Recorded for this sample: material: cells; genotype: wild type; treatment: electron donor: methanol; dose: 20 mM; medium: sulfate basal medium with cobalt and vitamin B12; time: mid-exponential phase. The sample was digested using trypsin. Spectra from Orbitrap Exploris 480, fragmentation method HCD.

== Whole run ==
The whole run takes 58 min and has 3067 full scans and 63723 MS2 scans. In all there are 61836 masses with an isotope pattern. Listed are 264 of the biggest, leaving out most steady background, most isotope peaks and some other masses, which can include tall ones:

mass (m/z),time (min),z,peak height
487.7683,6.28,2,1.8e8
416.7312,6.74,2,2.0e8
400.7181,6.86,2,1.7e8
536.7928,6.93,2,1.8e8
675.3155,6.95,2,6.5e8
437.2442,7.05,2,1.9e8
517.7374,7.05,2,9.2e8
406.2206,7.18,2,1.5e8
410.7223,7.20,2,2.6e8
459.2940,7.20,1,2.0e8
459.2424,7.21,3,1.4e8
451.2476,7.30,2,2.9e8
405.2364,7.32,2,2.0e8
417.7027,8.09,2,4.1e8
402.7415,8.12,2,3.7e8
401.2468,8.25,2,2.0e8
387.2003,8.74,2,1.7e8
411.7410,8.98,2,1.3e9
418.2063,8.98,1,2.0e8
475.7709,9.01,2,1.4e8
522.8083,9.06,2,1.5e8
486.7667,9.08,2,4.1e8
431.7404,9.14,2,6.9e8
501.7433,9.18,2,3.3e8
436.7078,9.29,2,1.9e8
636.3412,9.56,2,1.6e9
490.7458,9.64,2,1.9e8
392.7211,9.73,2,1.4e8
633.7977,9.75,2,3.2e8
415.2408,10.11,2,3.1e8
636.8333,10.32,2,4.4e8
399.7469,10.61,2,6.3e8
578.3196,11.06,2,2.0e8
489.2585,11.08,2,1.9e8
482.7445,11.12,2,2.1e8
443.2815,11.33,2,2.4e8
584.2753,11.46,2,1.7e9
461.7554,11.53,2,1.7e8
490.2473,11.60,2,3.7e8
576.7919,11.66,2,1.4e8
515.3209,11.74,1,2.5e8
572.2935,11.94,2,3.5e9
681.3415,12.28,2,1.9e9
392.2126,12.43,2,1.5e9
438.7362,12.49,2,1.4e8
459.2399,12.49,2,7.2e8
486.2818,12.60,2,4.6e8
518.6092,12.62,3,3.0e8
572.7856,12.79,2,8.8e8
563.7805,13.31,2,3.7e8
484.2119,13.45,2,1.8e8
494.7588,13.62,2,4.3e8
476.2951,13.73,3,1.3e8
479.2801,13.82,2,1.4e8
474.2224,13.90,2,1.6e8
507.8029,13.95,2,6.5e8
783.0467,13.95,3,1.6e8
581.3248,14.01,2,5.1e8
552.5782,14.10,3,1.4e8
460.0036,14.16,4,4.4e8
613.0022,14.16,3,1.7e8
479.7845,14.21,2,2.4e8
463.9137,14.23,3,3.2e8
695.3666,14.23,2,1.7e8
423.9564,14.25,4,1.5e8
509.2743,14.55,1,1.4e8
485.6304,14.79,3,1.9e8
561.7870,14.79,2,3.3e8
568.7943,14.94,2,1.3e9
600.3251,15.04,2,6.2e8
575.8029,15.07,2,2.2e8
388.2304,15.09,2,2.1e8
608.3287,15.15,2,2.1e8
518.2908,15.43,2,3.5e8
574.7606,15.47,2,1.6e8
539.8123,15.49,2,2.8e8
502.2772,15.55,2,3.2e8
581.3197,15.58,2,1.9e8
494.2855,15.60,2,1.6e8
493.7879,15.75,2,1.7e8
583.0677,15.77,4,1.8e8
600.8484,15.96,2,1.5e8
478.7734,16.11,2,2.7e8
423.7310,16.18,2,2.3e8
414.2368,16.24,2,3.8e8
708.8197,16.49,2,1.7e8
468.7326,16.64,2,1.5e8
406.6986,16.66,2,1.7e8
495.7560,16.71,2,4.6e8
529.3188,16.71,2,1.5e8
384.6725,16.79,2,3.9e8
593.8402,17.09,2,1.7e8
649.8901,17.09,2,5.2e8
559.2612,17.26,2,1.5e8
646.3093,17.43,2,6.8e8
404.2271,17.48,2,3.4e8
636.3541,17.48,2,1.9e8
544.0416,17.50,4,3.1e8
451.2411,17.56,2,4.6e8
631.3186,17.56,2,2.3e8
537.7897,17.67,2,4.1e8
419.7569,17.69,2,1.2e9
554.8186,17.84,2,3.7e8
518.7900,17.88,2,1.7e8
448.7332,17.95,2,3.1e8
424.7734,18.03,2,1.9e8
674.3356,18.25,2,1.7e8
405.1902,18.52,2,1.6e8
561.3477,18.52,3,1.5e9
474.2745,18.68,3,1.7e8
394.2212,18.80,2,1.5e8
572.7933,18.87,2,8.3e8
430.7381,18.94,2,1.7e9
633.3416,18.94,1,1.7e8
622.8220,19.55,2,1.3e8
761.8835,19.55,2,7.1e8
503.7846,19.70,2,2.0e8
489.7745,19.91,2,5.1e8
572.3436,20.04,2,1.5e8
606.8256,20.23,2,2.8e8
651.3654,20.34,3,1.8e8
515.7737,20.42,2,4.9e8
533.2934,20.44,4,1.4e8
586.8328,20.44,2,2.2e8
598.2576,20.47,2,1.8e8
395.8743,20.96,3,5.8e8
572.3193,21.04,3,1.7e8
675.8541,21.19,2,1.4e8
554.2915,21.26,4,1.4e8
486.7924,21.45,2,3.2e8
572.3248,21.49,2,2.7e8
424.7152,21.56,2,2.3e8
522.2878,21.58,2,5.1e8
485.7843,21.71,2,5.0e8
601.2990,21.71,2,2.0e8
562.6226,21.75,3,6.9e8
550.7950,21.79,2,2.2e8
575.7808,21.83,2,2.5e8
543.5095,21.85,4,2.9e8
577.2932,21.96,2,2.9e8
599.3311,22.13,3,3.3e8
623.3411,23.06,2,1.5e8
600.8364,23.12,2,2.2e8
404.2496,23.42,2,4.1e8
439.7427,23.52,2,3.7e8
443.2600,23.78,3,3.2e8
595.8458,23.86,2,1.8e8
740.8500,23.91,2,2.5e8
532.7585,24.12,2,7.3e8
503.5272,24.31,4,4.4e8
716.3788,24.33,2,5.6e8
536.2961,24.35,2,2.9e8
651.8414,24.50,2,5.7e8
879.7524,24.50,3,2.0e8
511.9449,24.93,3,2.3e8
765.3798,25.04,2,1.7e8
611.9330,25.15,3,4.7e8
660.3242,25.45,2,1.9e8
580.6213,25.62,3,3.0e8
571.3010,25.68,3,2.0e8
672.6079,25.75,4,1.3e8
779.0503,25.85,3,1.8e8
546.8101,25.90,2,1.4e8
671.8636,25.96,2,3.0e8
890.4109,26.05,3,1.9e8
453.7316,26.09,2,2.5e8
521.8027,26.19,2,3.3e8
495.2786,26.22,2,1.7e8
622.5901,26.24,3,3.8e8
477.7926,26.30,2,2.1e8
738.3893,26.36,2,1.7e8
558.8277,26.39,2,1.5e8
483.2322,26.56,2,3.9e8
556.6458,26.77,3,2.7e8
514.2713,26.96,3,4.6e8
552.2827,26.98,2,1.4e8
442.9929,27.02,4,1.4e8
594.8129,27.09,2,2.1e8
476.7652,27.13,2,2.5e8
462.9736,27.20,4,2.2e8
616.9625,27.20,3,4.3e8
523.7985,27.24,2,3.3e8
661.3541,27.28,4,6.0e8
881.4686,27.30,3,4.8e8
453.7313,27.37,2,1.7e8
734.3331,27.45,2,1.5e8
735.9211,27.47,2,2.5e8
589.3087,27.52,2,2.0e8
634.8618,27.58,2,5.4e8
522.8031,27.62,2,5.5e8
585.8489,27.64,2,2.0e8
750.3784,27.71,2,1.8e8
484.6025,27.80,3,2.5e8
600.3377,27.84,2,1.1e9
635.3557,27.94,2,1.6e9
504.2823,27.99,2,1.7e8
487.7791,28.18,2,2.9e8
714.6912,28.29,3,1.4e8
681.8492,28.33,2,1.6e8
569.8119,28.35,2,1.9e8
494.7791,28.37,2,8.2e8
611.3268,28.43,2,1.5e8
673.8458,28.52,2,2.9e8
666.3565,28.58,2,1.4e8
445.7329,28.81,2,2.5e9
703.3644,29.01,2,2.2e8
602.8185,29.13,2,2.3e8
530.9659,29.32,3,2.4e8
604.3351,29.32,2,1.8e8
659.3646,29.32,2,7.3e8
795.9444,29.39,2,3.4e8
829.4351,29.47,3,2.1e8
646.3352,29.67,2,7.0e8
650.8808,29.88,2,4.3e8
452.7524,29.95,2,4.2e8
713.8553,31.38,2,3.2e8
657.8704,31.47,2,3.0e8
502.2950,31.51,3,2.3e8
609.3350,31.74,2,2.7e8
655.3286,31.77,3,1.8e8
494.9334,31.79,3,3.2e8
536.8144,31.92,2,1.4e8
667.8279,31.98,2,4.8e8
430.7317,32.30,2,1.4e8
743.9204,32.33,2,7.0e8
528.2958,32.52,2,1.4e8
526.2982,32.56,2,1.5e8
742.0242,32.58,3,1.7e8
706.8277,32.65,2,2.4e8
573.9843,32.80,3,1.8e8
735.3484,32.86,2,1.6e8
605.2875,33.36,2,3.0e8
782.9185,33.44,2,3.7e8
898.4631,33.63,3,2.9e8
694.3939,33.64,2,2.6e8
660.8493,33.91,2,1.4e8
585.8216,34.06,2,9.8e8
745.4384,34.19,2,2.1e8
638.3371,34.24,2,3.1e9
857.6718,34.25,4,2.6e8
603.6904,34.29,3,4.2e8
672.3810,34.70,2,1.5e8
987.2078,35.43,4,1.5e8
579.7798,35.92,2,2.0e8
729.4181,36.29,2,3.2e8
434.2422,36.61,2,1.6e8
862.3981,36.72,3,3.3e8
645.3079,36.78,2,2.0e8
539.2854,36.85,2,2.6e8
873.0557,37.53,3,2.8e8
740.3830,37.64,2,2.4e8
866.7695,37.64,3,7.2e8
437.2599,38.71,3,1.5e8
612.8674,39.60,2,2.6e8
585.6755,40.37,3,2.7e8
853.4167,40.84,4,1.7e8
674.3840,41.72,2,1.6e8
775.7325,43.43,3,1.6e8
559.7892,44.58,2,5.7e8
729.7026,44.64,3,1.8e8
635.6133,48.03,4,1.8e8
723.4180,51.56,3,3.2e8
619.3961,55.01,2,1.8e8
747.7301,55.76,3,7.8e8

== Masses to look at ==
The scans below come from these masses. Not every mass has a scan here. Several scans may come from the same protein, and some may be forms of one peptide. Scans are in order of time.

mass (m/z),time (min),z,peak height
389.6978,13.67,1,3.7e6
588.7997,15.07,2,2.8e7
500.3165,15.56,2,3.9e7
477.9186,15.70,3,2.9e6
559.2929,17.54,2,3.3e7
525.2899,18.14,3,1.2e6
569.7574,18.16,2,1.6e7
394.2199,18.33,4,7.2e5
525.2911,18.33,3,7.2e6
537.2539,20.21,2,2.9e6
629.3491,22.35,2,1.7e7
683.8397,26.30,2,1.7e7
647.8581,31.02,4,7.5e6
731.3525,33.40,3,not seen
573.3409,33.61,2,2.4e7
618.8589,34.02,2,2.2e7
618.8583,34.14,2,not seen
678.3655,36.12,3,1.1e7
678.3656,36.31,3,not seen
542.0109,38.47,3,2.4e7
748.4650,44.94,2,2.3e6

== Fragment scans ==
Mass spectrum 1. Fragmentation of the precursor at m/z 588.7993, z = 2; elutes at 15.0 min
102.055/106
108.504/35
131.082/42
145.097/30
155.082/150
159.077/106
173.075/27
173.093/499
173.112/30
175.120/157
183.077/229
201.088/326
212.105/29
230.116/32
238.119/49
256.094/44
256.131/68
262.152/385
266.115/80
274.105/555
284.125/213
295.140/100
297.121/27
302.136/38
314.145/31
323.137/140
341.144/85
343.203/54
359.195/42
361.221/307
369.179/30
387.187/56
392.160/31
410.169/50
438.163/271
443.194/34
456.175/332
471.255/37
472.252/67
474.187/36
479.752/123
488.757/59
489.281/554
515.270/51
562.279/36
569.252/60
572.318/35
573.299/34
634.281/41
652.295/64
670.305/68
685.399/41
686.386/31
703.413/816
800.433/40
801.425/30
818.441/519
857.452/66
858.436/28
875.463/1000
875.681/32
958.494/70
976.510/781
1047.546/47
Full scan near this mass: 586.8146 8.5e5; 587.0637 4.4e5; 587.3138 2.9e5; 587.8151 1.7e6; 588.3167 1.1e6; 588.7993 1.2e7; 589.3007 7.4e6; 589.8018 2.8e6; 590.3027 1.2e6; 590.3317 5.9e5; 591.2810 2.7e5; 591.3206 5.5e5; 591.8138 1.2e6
Best candidate: EATGDLTQVSR (firm, 99%)
Peak assignments: 875.463 y8, 703.413 y6, 976.510 y9, 274.105 int. TGD, 489.281 y4, 818.441 y7, 173.093 a2, 262.152 y2, 456.175 b5-H2O, 201.088 b2, 361.221 y3, 183.077 b2-H2O, 284.125 b3-H2O, 175.120 y1, 479.752 y9-H2O 2+, 159.077 int. TG, 102.055 a1, 341.144 b4-H2O, 958.494 y9-H2O, 670.305 b7-H2O, 472.252 y4-NH3, 857.452 y8-H2O, 488.757 y9 2+, 387.187 int. TGDL, 343.203 y6-H2O 2+, 515.270 y10-H2O 2+, 1047.546 y10, 256.094 int. TGD-H2O, 131.082 int. TG-CO, 685.399 y6-H2O, 800.433 y7-H2O, 302.136 b3, 474.187 b5, 572.318 y5-H2O, 573.299 y5-NH3, 230.116 int. TQ, 686.386 y6-NH3, 212.105 int. TQ-H2O, 858.436 y8-NH3

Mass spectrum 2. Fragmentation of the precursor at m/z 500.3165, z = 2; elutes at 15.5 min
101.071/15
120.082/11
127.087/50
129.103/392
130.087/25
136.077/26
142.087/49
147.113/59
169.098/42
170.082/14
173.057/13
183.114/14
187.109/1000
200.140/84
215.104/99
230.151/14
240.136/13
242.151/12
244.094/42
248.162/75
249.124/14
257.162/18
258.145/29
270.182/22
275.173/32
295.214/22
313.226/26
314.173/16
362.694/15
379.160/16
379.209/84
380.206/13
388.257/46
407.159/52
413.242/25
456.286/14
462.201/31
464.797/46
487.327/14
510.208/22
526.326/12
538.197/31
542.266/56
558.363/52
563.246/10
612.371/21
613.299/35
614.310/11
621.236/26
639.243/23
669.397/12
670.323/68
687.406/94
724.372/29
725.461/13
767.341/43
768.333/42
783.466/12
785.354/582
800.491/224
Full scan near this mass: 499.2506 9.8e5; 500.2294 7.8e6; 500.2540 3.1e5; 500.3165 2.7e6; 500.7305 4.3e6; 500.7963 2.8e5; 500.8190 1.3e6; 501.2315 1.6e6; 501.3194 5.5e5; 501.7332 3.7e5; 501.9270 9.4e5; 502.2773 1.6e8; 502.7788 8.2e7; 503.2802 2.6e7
Best candidate: AKLEAVLQK (firm, 99%)
Peak assignments: 129.103 y1-H2O, 800.491 y7, 687.406 y6, 200.140 b2, 147.113 y1, 558.363 y5, 464.797 y8 2+, 388.257 y3, 275.173 y2, 258.145 y2-NH3, 313.226 b3, 413.242 int. LEAV, 130.087 y1-NH3, 295.214 b3-H2O, 612.371 b6, 257.162 y2-H2O, 314.173 int. LEA, 101.071 immonium Q, 487.327 y4, 183.114 b2-NH3, 456.286 y8-NH3 2+, 725.461 b7, 783.466 y7-NH3, 669.397 y6-H2O

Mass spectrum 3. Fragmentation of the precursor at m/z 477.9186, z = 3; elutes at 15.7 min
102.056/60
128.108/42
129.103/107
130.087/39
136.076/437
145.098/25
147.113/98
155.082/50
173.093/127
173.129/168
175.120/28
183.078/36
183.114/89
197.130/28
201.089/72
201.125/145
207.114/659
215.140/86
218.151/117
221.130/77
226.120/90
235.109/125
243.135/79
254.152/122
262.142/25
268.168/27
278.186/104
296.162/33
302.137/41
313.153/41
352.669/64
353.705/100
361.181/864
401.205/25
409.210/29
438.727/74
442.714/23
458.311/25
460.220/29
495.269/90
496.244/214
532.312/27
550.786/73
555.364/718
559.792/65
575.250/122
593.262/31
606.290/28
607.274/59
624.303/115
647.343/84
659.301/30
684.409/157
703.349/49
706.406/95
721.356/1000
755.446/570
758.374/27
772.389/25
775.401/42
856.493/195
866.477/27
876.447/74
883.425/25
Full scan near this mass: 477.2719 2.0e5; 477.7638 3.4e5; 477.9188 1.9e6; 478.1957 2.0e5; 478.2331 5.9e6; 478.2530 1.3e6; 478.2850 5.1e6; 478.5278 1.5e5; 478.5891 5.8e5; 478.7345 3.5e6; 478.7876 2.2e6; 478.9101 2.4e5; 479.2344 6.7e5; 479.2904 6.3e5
Best candidate: EAIELTQDAKDAK (firm, 99%)
Peak assignments: 201.125 y2-NH3, 173.093 a2, 218.151 y2, 129.103 y1-H2O, 147.113 y1, 495.269 y9 2+, 647.343 y6, 438.727 y8 2+, 876.447 y8, 550.786 y10-H2O 2+, 201.089 b2, 559.792 y10 2+, 102.056 a1, 775.401 y7, 130.087 y1-NH3, 183.078 b2-H2O, 296.162 b3-H2O, 532.312 y5, 758.374 y7-NH3
Likely also present: AYPQSFDK, 2+, precursor 478.23. Ions: 235.109 b2, 262.142 y2, 409.210 y3, 460.220 b4, 496.244 y4, 624.303 y5, 721.356 y6

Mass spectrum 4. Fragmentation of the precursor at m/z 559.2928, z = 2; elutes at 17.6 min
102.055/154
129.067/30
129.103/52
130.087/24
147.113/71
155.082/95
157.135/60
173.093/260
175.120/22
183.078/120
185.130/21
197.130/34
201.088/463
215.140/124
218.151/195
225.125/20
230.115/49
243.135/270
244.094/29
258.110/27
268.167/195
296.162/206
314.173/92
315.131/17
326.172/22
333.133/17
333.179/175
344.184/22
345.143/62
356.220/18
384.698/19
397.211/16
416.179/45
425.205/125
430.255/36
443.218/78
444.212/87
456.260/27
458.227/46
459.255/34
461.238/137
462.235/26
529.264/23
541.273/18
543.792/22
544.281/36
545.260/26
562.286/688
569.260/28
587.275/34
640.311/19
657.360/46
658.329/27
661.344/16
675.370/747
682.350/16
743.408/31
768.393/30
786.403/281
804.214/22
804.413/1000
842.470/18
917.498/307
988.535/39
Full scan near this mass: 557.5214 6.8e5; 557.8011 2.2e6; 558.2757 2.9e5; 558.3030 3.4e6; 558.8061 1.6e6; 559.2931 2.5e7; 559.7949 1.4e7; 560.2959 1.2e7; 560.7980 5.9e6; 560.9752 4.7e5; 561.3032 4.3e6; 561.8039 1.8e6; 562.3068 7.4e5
Against scan 3, the neutral mass is about 314.16 Da lighter. Shared peaks include scan 3's b2, y1 and y2. Moved by the same mass: that scan's y6 to 333.179 (y3 here), y7 to 461.238 (y4 here), y8 to 562.286 (y5 here).
Best candidate: EAIELTQDAK (firm, 99%)
Peak assignments: 804.413 y7, 675.370 y6, 562.286 y5, 201.088 b2, 917.498 y8, 786.403 y7-H2O, 243.135 int. IE, 173.093 a2, 296.162 b3-H2O, 218.151 y2, 333.179 y3, 102.055 a1, 461.238 y4, 425.205 b4-H2O, 215.140 int. LT, 183.078 b2-H2O, 314.173 b3, 444.212 y4-NH3, 443.218 b4, 147.113 y1, 345.143 int. TQD, 157.135 int. AI-CO, 129.103 y1-H2O, 230.115 int. TQ, 458.227 int. LTQD, 657.360 y6-H2O, 416.179 int. TQDA, 988.535 y9, 544.281 y5-H2O, 197.130 int. LT-H2O, 459.255 y8 2+, 244.094 int. QD, 545.260 y5-NH3, 130.087 y1-NH3, 326.172 int. ELT-H2O, 344.184 int. ELT, 185.130 int. AI, 225.125 int. IE-H2O, 356.220 int. IEL, 315.131 int. QDA

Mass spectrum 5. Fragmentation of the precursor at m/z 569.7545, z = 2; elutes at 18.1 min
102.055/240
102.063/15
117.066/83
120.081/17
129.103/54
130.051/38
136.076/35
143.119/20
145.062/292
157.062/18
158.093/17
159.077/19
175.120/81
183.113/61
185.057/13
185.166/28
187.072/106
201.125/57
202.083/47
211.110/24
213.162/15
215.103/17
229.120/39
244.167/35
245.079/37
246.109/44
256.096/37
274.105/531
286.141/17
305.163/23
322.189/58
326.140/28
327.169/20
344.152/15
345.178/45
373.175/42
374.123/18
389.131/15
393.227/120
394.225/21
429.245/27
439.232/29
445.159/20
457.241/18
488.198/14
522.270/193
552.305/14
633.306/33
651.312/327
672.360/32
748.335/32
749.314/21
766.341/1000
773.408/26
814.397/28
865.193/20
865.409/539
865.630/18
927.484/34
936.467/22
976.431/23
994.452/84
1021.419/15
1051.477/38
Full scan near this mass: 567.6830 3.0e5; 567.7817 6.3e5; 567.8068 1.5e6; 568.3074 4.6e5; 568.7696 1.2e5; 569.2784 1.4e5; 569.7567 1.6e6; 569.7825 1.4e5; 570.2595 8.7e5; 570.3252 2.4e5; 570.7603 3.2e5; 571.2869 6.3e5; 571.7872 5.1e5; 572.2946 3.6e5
Best candidate: SGEVDEEAFR (firm, 99%)
Peak assignments: 766.341 y6, 865.409 y7, 274.105 b3, 651.312 y5, 145.062 b2, 102.055 immonium E, 522.270 y4, 393.227 y3, 187.072 int. GE, 994.452 y8, 117.066 a2, 175.120 y1, 322.189 y2, 201.125 int. EV-CO, 345.178 a4, 246.109 a3, 373.175 b4, 229.120 int. EV, 1051.477 y9, 245.079 int. DE, 256.096 b3-H2O, 633.306 y5-H2O, 748.335 y6-H2O, 211.110 int. EV-H2O, 305.163 y2-NH3, 749.314 y6-NH3, 445.159 int. DEEA, 159.077 int. GE-CO, 374.123 int. DEE, 286.141 int. GEV, 158.093 y1-NH3, 215.103 int. VD, 120.081 immonium F, 488.198 b5

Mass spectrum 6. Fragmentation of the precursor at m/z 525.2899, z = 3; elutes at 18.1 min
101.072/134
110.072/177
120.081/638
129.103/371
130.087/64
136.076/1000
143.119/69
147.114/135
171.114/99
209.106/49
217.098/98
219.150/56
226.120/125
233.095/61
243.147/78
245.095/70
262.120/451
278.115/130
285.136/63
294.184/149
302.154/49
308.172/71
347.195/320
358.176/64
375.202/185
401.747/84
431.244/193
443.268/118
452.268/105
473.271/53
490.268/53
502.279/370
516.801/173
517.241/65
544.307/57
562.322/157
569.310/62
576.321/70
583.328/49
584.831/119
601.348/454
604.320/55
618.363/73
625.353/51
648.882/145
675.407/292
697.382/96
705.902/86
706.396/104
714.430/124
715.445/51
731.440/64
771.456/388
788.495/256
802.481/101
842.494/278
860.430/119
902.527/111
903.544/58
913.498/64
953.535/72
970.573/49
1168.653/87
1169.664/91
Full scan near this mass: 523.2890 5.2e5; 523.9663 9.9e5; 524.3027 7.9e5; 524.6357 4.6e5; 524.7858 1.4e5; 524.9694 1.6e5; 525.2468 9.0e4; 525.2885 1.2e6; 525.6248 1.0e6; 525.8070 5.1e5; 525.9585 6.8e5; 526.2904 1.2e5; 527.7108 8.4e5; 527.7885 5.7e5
Best candidate: YNKPTQAGLVAHFK (firm, 99%)
Peak assignments: 136.076 immonium Y, 120.081 immonium F, 601.348 y5, 771.456 y7, 129.103 y1-H2O, 502.279 y4, 842.494 y8, 431.244 y3, 110.072 immonium H, 294.184 y2, 648.882 y12 2+, 147.114 y1, 101.072 immonium Q, 278.115 b2, 714.430 y6, 584.831 y11 2+, 860.430 b8, 171.114 int. GL, 697.382 y13-NH3 2+, 1169.664 y11 isotope, 1168.653 y11, 705.902 y13 2+, 243.147 int. NK, 953.535 y9-NH3, 308.172 int. VAH, 576.321 y11-NH3 2+, 143.119 int. GL-CO, 358.176 b6-NH3 2+, 130.087 y1-NH3, 285.136 int. HF, 604.320 b5, 209.106 int. AH

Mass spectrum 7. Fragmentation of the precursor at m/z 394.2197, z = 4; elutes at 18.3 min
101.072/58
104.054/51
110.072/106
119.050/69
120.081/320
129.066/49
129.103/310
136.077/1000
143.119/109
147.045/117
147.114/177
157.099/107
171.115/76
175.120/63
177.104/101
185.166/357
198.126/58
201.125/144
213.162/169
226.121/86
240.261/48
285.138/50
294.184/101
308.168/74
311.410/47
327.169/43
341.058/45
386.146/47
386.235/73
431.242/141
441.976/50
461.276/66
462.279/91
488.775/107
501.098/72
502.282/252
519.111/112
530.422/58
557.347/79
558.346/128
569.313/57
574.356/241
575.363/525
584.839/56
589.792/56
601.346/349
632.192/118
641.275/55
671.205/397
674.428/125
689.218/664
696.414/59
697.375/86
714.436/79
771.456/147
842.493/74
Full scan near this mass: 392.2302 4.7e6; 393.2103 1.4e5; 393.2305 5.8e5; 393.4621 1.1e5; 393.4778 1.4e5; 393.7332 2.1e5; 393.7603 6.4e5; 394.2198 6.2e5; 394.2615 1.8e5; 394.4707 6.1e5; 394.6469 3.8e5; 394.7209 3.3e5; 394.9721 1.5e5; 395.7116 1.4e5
Same neutral mass as scan 6, at another charge and at about the same time. Shared peaks include that scan's y1, y2, y3, y4, y5, y6, y7 and y8.
Best candidate: YNKPTQAGLVAHFK (firm, 99%)
Peak assignments: 136.077 immonium Y, 601.346 y5, 120.081 immonium F, 129.103 y1-H2O, 502.282 y4, 147.114 y1, 771.456 y7, 201.125 y5 3+, 431.242 y3, 110.072 immonium H, 294.184 y2, 714.436 y6, 842.493 y8, 386.235 y7 2+, 101.072 immonium Q, 327.169 int. PTQ

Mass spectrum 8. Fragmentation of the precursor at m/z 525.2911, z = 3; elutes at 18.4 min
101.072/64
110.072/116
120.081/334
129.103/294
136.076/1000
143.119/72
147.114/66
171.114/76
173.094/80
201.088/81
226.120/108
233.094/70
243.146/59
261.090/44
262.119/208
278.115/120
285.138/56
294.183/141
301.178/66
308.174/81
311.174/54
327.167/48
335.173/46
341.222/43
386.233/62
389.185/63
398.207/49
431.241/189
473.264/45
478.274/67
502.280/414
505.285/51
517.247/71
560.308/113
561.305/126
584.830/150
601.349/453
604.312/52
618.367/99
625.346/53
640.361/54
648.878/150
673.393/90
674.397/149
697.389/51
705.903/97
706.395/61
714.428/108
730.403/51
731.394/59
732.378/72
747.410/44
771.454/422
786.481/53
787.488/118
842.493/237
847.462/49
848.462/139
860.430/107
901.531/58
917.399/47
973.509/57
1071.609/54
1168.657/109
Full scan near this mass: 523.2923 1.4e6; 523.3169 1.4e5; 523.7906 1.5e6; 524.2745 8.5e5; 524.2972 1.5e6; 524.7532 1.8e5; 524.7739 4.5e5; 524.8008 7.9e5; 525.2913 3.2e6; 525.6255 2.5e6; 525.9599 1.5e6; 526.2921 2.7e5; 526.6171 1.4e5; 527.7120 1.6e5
Same neutral mass as scan 7, at another charge and at about the same time. The peaks in common include scan 7's y2, y3, y4, y5, y6, y7, y7 2+ and y8.
Best candidate: YNKPTQAGLVAHFK (firm, 99%)
Peak assignments: 136.076 immonium Y, 601.349 y5, 771.454 y7, 502.280 y4, 120.081 immonium F, 129.103 y1-H2O, 842.493 y8, 431.241 y3, 584.830 y11 2+, 648.878 y12 2+, 294.183 y2, 278.115 b2, 110.072 immonium H, 1168.657 y11, 714.428 y6, 860.430 b8, 705.903 y13 2+, 308.174 int. VAH, 171.114 int. GL, 732.378 b6, 143.119 int. GL-CO, 301.178 y5 2+, 147.114 y1, 101.072 immonium Q, 389.185 b3-NH3, 386.233 y7 2+, 243.146 int. NK, 973.509 b9, 285.138 int. HF, 640.361 y12-NH3 2+, 1071.609 y10, 604.312 b5, 697.389 y13-NH3 2+, 398.207 int. PTQA, 327.167 int. PTQ, 261.090 b2-NH3, 341.222 int. AGLV

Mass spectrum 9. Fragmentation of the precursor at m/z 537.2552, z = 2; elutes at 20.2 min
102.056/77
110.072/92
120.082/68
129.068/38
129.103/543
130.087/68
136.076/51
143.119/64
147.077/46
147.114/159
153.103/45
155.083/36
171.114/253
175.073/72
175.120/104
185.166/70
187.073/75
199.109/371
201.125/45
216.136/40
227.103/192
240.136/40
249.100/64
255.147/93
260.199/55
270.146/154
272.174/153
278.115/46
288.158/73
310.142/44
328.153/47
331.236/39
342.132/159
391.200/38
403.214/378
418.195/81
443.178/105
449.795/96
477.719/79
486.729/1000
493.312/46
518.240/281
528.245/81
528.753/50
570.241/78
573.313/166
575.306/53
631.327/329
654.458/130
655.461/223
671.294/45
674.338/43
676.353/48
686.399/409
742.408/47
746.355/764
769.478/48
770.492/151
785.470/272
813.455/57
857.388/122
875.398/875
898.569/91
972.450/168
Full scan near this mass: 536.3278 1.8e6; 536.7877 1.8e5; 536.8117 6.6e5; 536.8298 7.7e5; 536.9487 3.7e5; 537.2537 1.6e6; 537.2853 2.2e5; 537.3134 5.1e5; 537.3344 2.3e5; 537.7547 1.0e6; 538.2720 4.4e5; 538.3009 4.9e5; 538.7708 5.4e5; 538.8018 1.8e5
Best candidate: TPEDLDMPR (firm, 99%)
Peak assignments: 486.729 y8 2+, 875.398 y7, 746.355 y6, 403.214 y3, 199.109 b2, 631.327 y5, 518.240 y4, 171.114 a2, 227.103 int. PE, 972.450 y8, 342.132 int. PED, 272.174 y2, 857.388 y7-H2O, 443.178 b4, 175.120 y1, 255.147 y2-NH3, 528.245 precursor-H2O 2+, 477.719 y8-H2O 2+, 570.241 int. PEDLD, 102.056 immonium E, 328.153 b3, 671.294 b6, 310.142 b3-H2O

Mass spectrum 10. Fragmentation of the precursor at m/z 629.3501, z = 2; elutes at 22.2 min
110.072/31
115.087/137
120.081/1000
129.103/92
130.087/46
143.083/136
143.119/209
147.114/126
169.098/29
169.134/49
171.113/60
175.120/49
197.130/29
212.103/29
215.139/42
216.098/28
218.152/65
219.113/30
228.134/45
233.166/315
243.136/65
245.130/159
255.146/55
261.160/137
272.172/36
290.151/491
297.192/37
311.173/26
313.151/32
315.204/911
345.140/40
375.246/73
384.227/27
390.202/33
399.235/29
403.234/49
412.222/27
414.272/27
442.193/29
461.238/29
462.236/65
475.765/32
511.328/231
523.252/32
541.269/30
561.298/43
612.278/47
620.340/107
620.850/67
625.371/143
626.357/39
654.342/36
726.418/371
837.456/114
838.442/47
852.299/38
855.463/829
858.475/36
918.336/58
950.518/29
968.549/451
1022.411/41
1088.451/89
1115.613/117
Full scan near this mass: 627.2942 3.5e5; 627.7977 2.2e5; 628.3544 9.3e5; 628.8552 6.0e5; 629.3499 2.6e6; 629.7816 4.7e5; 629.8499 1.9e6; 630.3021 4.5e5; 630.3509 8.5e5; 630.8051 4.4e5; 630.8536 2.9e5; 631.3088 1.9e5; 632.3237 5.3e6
Best candidate: AAFIETNPVPAK (firm, 99%)
Peak assignments: 120.081 immonium F, 315.204 y3, 855.463 y8, 290.151 b3, 968.549 y9, 726.418 y7, 233.166 int. FI-CO, 511.328 y5, 625.371 y6, 261.160 int. FI, 115.087 a2, 143.083 b2, 147.114 y1, 1115.613 y10, 837.456 y8-H2O, 620.340 precursor-H2O 2+, 129.103 y1-H2O, 218.152 y2, 243.136 int. IE, 169.134 int. PV-CO, 403.234 b4, 838.442 y8-NH3, 130.087 y1-NH3, 215.139 int. IE-CO, 345.140 int. ETN, 297.192 y3-H2O, 390.202 int. FIE, 313.151 int. TNP, 219.113 int. AF, 169.098 int. PA, 197.130 int. PV, 212.103 int. NP, 442.193 int. ETNP, 216.098 int. TN, 412.222 int. TNPV, 414.272 y4, 311.173 int. NPV

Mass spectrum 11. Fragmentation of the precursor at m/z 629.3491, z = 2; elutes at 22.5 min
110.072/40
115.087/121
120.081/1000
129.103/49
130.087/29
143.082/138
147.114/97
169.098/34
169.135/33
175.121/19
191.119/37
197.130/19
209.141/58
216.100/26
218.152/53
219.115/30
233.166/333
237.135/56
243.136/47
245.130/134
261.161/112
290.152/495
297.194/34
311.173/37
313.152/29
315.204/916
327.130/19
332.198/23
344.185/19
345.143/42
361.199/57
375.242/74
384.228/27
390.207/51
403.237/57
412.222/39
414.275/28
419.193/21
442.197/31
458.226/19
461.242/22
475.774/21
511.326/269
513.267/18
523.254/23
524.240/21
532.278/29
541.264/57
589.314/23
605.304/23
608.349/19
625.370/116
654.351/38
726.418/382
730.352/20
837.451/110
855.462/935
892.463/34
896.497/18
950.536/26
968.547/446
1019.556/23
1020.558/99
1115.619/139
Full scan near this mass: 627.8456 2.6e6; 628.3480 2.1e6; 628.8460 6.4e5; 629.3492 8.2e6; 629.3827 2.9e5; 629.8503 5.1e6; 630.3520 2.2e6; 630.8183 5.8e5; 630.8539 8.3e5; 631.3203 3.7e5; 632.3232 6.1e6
Same precursor as scan 10 and at about the same time. Recurring here: scan 10's y3, y4, y5, y6, y7, y8, y9 and y10.
Best candidate: AAFIETNPVPAK (firm, 99%)
Peak assignments: 120.081 immonium F, 855.462 y8, 315.204 y3, 290.152 b3, 968.547 y9, 726.418 y7, 233.166 int. FI-CO, 511.326 y5, 1115.619 y10, 143.082 b2, 115.087 a2, 625.370 y6, 261.161 int. FI, 837.451 y8-H2O, 147.114 y1, 375.242 a4, 403.237 b4, 218.152 y2, 390.207 int. FIE, 129.103 y1-H2O, 243.136 int. IE, 345.143 int. ETN, 412.222 int. TNPV, 311.173 int. NPV, 191.119 int. AF-CO, 297.194 y3-H2O, 169.098 int. PA, 169.135 int. PV-CO, 442.197 int. ETNP, 219.115 int. AF, 130.087 y1-NH3, 532.278 b5, 313.152 int. TNP, 414.275 y4, 216.100 int. TN, 950.536 y9-H2O, 332.198 int. AFI, 461.242 int. AFIE, 475.774 y9-H2O 2+, 730.352 b7-NH3, 197.130 int. PV, 344.185 int. IET, 458.226 int. IETN, 327.130 int. ETN-H2O, 608.349 y6-NH3

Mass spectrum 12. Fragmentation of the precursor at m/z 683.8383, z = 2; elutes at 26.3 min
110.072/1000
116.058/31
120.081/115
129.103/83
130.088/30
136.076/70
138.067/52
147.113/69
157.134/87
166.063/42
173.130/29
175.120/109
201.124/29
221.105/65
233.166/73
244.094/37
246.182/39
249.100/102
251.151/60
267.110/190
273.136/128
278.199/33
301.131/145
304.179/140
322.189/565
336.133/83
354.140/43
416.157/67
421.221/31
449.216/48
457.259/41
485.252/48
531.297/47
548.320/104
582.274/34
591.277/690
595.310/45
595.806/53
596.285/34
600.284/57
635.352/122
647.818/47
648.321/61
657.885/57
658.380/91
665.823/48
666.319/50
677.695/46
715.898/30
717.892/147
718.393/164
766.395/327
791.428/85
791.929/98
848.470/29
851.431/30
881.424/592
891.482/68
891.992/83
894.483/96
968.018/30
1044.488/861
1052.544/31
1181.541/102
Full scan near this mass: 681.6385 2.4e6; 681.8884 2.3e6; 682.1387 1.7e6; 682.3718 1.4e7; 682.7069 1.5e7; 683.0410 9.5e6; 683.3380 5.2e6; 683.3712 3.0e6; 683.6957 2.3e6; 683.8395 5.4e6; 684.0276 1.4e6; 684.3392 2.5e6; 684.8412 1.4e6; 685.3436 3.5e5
Best candidate: ALHYDMSPLYR as its M+1 isotope (firm, 99%)
Peak assignments: 110.072 immonium H, 1044.488 y8, 591.277 y9 2+, 881.424 y7, 322.189 b3, 766.395 y6, 301.131 int. HY, 304.179 b3-H2O, 273.136 int. HY-CO, 635.352 y5, 175.120 y1, 548.320 y4, 1181.541 y9, 157.134 a2, 136.076 immonium Y, 416.157 int. HYD, 648.321 y10 2+ isotope, 251.151 int. LH, 600.284 b5, 485.252 b4, 647.818 y10 2+, 531.297 y4-NH3, 457.259 a4, 582.274 b5-H2O, 596.285 b10 2+

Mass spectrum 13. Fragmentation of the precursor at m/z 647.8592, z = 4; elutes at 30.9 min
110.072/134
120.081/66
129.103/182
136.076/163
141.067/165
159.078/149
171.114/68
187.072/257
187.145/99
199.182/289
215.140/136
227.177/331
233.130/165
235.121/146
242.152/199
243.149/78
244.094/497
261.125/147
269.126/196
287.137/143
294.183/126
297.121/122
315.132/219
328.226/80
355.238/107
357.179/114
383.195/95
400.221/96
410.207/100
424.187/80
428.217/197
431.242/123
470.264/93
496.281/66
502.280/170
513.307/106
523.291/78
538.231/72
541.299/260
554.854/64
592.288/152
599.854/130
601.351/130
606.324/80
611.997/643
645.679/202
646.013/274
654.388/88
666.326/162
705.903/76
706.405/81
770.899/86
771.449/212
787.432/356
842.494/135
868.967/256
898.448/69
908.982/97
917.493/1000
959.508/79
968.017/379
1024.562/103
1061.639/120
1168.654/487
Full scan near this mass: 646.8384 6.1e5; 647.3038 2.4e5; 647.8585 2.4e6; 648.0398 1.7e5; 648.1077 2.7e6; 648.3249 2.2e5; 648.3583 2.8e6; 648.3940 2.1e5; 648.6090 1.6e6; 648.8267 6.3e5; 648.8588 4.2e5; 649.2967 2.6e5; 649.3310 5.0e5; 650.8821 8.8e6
Compared with scan 8, the neutral mass is about 1014.56 Da heavier. Shared peaks include scan 8's y2, y3, y4, y5, y7, y8, y11 and y13 2+.
Best candidate: ADGALLITPYYNKPTQAGLVAHFK (firm, 99%)
Peak assignments: 917.493 y16 2+, 611.997 y16 3+, 244.094 b3, 1168.654 y11, 968.017 y17 2+, 787.432 y14 2+, 227.177 int. LL, 199.182 int. LL-CO, 646.013 y17 3+ isotope, 541.299 b6, 187.072 b2, 868.967 y15 2+, 315.132 b4, 771.449 y7, 645.679 y17 3+, 242.152 int. GAL, 428.217 b5, 129.103 y1-H2O, 502.280 y4, 233.130 int. PY-CO, 136.076 immonium Y, 666.326 int. PYYNK, 159.078 a2, 261.125 int. PY, 287.137 a4, 215.140 int. IT, 842.494 y8, 110.072 immonium H, 601.351 y5, 294.183 y2, 431.242 y3, 297.121 b4-H2O, 357.179 int. DGAL, 355.238 int. GALL, 513.307 a6, 1024.562 y18 2+, 410.207 b5-H2O, 187.145 int. IT-CO, 908.982 y16-NH3 2+, 400.221 a5, 654.388 b7, 706.405 y13 2+ isotope, 424.187 int. PYY, 328.226 int. LIT, 959.508 y17-NH3 2+, 523.291 b6-H2O, 243.149 int. NK, 705.903 y13 2+, 538.231 int. PYYN, 171.114 int. GL, 120.081 immonium F

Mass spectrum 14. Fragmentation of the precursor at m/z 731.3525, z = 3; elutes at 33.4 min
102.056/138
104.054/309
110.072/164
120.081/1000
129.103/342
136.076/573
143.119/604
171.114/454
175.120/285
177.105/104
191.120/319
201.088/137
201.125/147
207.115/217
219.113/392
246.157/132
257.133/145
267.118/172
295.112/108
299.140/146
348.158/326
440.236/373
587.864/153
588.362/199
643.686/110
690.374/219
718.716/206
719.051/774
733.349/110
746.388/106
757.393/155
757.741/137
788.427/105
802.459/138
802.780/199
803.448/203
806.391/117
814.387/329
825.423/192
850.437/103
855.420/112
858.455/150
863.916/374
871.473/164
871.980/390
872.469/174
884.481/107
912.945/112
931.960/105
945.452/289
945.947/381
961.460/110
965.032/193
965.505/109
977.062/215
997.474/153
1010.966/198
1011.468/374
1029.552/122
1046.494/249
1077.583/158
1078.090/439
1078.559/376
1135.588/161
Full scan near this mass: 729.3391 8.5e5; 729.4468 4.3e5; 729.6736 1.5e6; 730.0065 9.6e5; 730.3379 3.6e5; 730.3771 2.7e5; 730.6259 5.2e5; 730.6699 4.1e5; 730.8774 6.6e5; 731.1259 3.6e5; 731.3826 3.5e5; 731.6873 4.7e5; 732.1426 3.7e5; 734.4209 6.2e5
Best candidate: no peptide assigned

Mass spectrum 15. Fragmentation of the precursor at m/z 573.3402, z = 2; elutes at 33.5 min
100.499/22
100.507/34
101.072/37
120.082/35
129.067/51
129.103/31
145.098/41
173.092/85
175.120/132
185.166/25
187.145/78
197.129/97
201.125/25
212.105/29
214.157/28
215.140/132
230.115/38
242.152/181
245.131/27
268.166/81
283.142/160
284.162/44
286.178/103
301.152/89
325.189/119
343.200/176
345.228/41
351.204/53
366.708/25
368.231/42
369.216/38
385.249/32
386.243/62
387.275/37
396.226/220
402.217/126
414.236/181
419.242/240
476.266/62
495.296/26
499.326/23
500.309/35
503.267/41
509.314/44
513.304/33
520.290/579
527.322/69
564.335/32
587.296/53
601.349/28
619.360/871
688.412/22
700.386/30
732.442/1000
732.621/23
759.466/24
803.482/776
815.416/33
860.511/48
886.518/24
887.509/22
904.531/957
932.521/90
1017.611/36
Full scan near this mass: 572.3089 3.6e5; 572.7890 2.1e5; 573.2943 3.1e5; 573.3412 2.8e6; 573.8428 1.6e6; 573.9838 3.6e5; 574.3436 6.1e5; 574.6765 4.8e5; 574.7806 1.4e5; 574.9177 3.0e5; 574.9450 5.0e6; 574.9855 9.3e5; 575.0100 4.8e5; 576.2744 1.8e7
Best candidate: GAITALVTPFR (firm, 99%)
Peak assignments: 732.442 y6, 904.531 y8, 619.360 y5, 803.482 y7, 520.290 y4, 419.242 y3, 396.226 b5-H2O, 414.236 b5, 242.152 b3, 343.200 b4, 215.140 int. IT, 175.120 y1, 402.217 y3-NH3, 325.189 b4-H2O, 286.178 int. AIT, 197.129 int. IT-H2O, 173.092 int. TA, 268.166 int. AIT-H2O, 187.145 int. IT-CO, 527.322 b6, 386.243 a5, 129.067 b2, 509.314 y9 2+, 503.267 y4-NH3, 145.098 int. TA-CO, 101.072 a2, 1017.611 y9, 500.309 y9-H2O 2+, 120.082 immonium F, 564.335 precursor-H2O 2+, 385.249 int. TALV, 601.349 y5-H2O, 214.157 a3, 245.131 int. PF, 201.125 int. VT, 886.518 y8-H2O, 499.326 a6, 887.509 y8-NH3

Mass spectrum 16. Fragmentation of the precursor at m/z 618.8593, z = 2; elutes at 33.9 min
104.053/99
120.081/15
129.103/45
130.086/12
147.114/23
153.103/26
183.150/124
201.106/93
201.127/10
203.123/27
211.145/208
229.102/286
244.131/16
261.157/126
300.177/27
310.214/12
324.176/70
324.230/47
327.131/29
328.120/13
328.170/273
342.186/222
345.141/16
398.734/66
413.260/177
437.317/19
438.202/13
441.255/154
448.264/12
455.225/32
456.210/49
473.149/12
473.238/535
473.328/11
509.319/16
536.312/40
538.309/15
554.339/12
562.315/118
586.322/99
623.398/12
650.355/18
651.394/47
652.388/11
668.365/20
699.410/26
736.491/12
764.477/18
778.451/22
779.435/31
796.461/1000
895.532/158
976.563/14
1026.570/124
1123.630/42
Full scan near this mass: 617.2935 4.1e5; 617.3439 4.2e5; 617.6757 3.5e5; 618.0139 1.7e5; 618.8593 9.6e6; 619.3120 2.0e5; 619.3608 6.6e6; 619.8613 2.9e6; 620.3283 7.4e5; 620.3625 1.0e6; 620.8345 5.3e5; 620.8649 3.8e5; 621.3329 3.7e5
Best candidate: LPMVPLLPDNK (firm, 99%)
Peak assignments: 796.461 y7, 473.238 y4, 229.102 int. PM, 328.170 int. PMV, 342.186 b3, 211.145 b2, 413.260 a4, 895.532 y8, 441.255 b4, 261.157 y2, 183.150 a2, 1026.570 y9, 562.315 y10 2+, 104.053 immonium M, 586.322 y5, 201.106 int. PM-CO, 324.176 b3-H2O, 398.734 y7 2+, 456.210 y4-NH3, 651.394 b6, 324.230 int. PLL, 129.103 y1-H2O, 1123.630 y10, 536.312 int. PLLPD, 455.225 y4-H2O, 779.435 y7-NH3, 327.131 int. PDN, 699.410 y6, 147.114 y1, 778.451 y7-H2O, 650.355 int. PLLPDN, 764.477 b7, 244.131 y2-NH3, 538.309 b5, 976.563 b9, 623.398 a6, 448.264 y8 2+, 310.214 int. VPL, 130.086 y1-NH3

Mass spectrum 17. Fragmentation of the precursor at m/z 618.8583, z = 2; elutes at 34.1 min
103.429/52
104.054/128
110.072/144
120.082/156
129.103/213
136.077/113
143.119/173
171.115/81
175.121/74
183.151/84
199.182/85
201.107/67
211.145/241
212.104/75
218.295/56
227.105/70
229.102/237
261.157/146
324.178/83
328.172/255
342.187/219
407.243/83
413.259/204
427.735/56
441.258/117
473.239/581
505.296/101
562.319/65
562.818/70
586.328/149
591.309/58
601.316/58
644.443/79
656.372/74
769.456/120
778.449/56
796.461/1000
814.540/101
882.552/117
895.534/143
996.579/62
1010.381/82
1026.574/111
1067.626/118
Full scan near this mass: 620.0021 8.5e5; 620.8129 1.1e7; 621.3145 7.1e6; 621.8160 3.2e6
Same precursor as scan 16 and at about the same time. Recurring here: scan 16's b4, y2, y4, y5, y7, y8, y9 and y10 2+.
Best candidate: LPMVPLLPDNK (firm, 99%)
Peak assignments: 796.461 y7, 473.239 y4, 328.172 int. PMV, 211.145 b2, 229.102 int. PM, 342.187 b3, 129.103 y1-H2O, 413.259 a4, 586.328 y5, 261.157 y2, 895.534 y8, 104.054 immonium M, 441.258 b4, 1026.574 y9, 183.151 a2, 324.178 b3-H2O, 562.818 y10 2+ isotope, 201.107 int. PM-CO, 562.319 y10 2+, 778.449 y7-H2O

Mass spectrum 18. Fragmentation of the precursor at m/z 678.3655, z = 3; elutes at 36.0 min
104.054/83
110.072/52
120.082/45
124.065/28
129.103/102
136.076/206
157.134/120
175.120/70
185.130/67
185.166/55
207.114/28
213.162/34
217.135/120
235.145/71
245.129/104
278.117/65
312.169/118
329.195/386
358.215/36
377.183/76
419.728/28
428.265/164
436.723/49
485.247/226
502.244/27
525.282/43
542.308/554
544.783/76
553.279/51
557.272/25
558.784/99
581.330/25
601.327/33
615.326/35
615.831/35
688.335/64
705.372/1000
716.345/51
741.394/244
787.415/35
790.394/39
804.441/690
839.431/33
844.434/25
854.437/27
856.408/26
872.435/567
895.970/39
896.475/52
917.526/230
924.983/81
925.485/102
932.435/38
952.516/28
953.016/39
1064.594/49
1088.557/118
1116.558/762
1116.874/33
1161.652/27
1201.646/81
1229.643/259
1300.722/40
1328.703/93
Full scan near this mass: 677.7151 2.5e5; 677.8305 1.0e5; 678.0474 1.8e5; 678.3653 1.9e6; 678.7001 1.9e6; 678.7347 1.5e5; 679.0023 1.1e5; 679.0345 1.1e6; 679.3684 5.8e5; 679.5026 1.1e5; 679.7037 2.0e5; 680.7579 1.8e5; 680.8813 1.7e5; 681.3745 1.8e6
Best candidate: AIADRVDMPFIVYNVPGR (firm, 99%)
Peak assignments: 705.372 y6, 1116.558 b10, 804.441 y7, 872.435 b8, 542.308 y5, 329.195 y3, 1229.643 b11, 741.394 b7, 917.526 y8, 485.247 b9 2+, 136.076 immonium Y, 428.265 y4, 157.134 a2, 217.135 int. PF-CO, 1088.557 a10, 312.169 y3-NH3, 245.129 int. PF, 925.485 y16 2+ isotope, 558.784 b10 2+, 1328.703 b12, 104.054 immonium M, 1201.646 a11, 924.983 y16 2+, 377.183 int. VYN, 175.120 y1, 185.130 b2, 278.117 int. YN, 185.166 int. IV-CO, 436.723 b8 2+, 1064.594 y9, 120.082 immonium F, 525.282 y5-NH3, 1300.722 a12, 358.215 int. PFI, 615.831 b11 2+ isotope, 615.326 b11 2+, 787.415 y7-NH3, 213.162 int. IV, 1161.652 y10, 502.244 int. RVDM, 844.434 b15-NH3 2+, 581.330 y10 2+

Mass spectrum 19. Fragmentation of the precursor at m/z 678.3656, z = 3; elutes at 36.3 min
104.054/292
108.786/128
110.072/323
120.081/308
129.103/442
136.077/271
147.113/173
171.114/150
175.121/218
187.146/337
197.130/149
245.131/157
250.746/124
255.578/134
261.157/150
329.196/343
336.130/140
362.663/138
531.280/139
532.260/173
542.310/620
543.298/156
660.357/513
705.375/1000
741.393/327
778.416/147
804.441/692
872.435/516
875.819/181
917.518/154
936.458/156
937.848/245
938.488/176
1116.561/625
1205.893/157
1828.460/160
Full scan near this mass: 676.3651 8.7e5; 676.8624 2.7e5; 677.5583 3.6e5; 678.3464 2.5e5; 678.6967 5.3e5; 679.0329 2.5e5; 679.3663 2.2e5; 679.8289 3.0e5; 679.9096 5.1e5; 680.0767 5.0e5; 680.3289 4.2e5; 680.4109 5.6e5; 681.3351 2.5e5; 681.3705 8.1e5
The same precursor as scan 18 and at about the same time. Recurring here: scan 18's b8, b10, y1, y3, y5, y6, y7 and y8.
Best candidate: AIADRVDMPFIVYNVPGR (good, 90%)
Peak assignments: 705.375 y6, 804.441 y7, 1116.561 b10, 542.310 y5, 872.435 b8, 329.196 y3, 741.393 b7, 120.081 immonium F, 104.054 immonium M, 136.077 immonium Y, 175.121 y1, 245.131 int. PF, 917.518 y8, 197.130 int. VP

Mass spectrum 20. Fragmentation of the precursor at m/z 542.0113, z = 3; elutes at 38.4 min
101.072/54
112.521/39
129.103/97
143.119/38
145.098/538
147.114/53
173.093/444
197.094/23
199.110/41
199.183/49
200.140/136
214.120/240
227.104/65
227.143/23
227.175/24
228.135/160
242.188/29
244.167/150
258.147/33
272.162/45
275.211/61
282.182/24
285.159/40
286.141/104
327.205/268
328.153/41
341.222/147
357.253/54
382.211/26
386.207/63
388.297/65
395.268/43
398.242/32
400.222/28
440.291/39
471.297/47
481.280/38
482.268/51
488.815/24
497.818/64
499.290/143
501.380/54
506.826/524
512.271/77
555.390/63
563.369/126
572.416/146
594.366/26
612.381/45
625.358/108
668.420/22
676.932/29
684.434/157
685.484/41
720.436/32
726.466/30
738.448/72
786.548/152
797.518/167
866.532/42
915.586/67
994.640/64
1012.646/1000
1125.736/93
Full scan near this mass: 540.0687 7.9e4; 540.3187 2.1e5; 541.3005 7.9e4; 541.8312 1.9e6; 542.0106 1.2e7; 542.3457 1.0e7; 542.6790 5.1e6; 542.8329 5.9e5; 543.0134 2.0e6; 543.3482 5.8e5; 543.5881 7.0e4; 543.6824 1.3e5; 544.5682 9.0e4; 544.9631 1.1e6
Best candidate: TAVNLLPETLAILKK (firm, 99%)
Peak assignments: 1012.646 y9, 145.098 a2, 506.826 y9 2+, 173.093 b2, 327.205 int. VNL, 214.120 int. VN, 228.135 int. NL, 786.548 y7, 244.167 a3, 341.222 int. NLL, 572.416 y5, 499.290 b5, 200.140 int. NL-CO, 563.369 y10 2+, 625.358 int. PETLAI, 129.103 y1-H2O, 1125.736 y10, 512.271 int. PETLA, 915.586 y8, 227.104 int. PE, 388.297 y3, 497.818 y9-H2O 2+, 994.640 y9-H2O, 386.207 b4, 555.390 y5-NH3, 275.211 y2, 501.380 y4, 147.114 y1, 482.268 b5-NH3, 199.183 int. LL-CO, 471.297 a5, 272.162 b3, 612.381 b6, 199.110 int. PE-CO, 328.153 int. PET, 285.159 int. AVN, 440.291 int. VNLL, 481.280 b5-H2O, 398.242 int. AVNL, 726.466 y13 2+, 242.188 int. LK, 676.932 y12 2+, 594.366 b6-H2O, 227.175 int. LL, 668.420 y12-NH3 2+
Likely also present: DGLLEVVLPK, 2+, precursor 541.83. Ions: 286.141 b3, 357.253 y3, 684.434 y6, 797.518 y7

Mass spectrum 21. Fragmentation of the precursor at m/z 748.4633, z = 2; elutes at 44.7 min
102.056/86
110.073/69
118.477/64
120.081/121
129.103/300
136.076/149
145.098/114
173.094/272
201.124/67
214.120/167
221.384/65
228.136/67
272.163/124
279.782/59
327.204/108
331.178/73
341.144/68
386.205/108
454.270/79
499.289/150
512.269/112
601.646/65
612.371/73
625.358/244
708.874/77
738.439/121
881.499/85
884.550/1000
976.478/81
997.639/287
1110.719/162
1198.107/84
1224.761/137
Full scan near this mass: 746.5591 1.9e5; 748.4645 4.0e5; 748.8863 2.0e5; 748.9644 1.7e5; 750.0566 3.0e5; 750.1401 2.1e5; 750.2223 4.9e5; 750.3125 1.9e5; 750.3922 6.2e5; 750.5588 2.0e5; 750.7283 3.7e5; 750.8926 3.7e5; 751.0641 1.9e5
Against scan 20, this peptide measures about 128.10 Da lighter. Shared peaks include scan 20's b2, b3, b4, b5 and b6. Moved by the same mass: scan 20's y9 to 884.550 (y8 here), y10 to 997.639 (y9 here).
Best candidate: TAVNLLPETLAILK (good, 90%)
Peak assignments: 884.550 y8, 129.103 y1-H2O, 997.639 y9, 173.094 b2, 625.358 int. PETLAI, 214.120 int. VN, 1110.719 y10, 499.289 b5, 1224.761 y11, 272.163 b3, 145.098 a2, 386.205 b4, 327.204 int. VNL, 102.056 immonium E, 612.371 b6, 228.136 int. NL

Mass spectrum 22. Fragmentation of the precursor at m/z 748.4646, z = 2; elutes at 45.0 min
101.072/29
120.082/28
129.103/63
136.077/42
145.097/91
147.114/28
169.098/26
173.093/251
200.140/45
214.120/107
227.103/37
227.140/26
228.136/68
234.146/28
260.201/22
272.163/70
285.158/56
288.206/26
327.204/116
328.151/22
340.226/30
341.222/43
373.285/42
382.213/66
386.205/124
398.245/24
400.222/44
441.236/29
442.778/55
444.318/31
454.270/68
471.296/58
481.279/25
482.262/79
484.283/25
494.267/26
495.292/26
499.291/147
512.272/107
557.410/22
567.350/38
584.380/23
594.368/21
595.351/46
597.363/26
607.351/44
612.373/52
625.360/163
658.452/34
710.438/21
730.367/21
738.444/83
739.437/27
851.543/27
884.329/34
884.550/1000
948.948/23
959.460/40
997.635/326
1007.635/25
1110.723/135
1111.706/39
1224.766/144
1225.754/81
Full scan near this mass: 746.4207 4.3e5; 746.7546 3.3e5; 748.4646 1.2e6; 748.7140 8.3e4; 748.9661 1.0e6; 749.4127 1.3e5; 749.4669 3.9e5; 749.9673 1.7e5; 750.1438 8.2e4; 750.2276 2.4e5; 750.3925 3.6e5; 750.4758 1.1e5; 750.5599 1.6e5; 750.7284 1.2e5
The same precursor as scan 21 and at about the same time. The peaks in common include that scan's b3, b4, b5, b6, y8, y9, y10 and y11.
Best candidate: TAVNLLPETLAILK (firm, 99%)
Peak assignments: 884.550 y8, 997.635 y9, 173.093 b2, 625.360 int. PETLAI, 499.291 b5, 1224.766 y11, 1110.723 y10, 386.205 b4, 327.204 int. VNL, 214.120 int. VN, 512.272 int. PETLA, 145.097 a2, 482.262 b5-NH3, 272.163 b3, 228.136 int. NL, 129.103 y1-H2O, 471.296 a5, 285.158 int. AVN, 442.778 y8 2+, 612.373 b6, 595.351 b6-NH3, 200.140 int. NL-CO, 341.222 int. NLL, 373.285 y3, 227.103 int. PE, 658.452 y6, 444.318 y4, 441.236 int. LPET, 147.114 y1, 481.279 b5-H2O, 398.245 int. AVNL, 584.380 a6, 328.151 int. PET, 557.410 y5, 260.201 y2, 594.368 b6-H2O

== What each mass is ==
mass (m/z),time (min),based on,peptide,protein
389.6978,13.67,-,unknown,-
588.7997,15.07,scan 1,EATGDLTQVSR,dapA
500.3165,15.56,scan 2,AKLEAVLQK,dapA
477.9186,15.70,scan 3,EAIELTQDAKDAK,dapA
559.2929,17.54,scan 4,EAIELTQDAK,dapA
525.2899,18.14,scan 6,YNKPTQAGLVAHFK,dapA
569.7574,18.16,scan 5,SGEVDEEAFR,dapA
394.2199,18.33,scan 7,YNKPTQAGLVAHFK,dapA
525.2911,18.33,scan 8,YNKPTQAGLVAHFK,dapA
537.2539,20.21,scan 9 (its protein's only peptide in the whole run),TPEDLDMPR,TetR/AcrR family transcriptional regulator (A0A4P6HLN7) (rests on one peptide)
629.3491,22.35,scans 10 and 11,AAFIETNPVPAK,dapA
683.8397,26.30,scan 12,ALHYDMSPLYR as its M+1 isotope,dapA
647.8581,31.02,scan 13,ADGALLITPYYNKPTQAGLVAHFK,dapA
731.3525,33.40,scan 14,unknown,-
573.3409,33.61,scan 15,GAITALVTPFR,dapA
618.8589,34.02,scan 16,LPMVPLLPDNK,dapA
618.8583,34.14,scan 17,LPMVPLLPDNK,dapA
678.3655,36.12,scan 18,AIADRVDMPFIVYNVPGR,dapA
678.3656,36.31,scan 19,AIADRVDMPFIVYNVPGR,dapA
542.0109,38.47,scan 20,TAVNLLPETLAILKK,dapA
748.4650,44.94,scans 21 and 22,TAVNLLPETLAILK,dapA

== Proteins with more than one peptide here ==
- Scans 1, 2, 3, 4, 5, 6, 7, 8, 10, 11, 12, 13, 15, 16, 17, 18, 19, 20, 21 and 22: 14 peptides of 4-hydroxy-tetrahydrodipicolinate synthase (dapA, A0A4P6HPH8, Solidesulfovibrio carbinolicus). These scans cover residues 5-25, 84-153, 163-173, 232-254 and 269-288 of its 292 residues.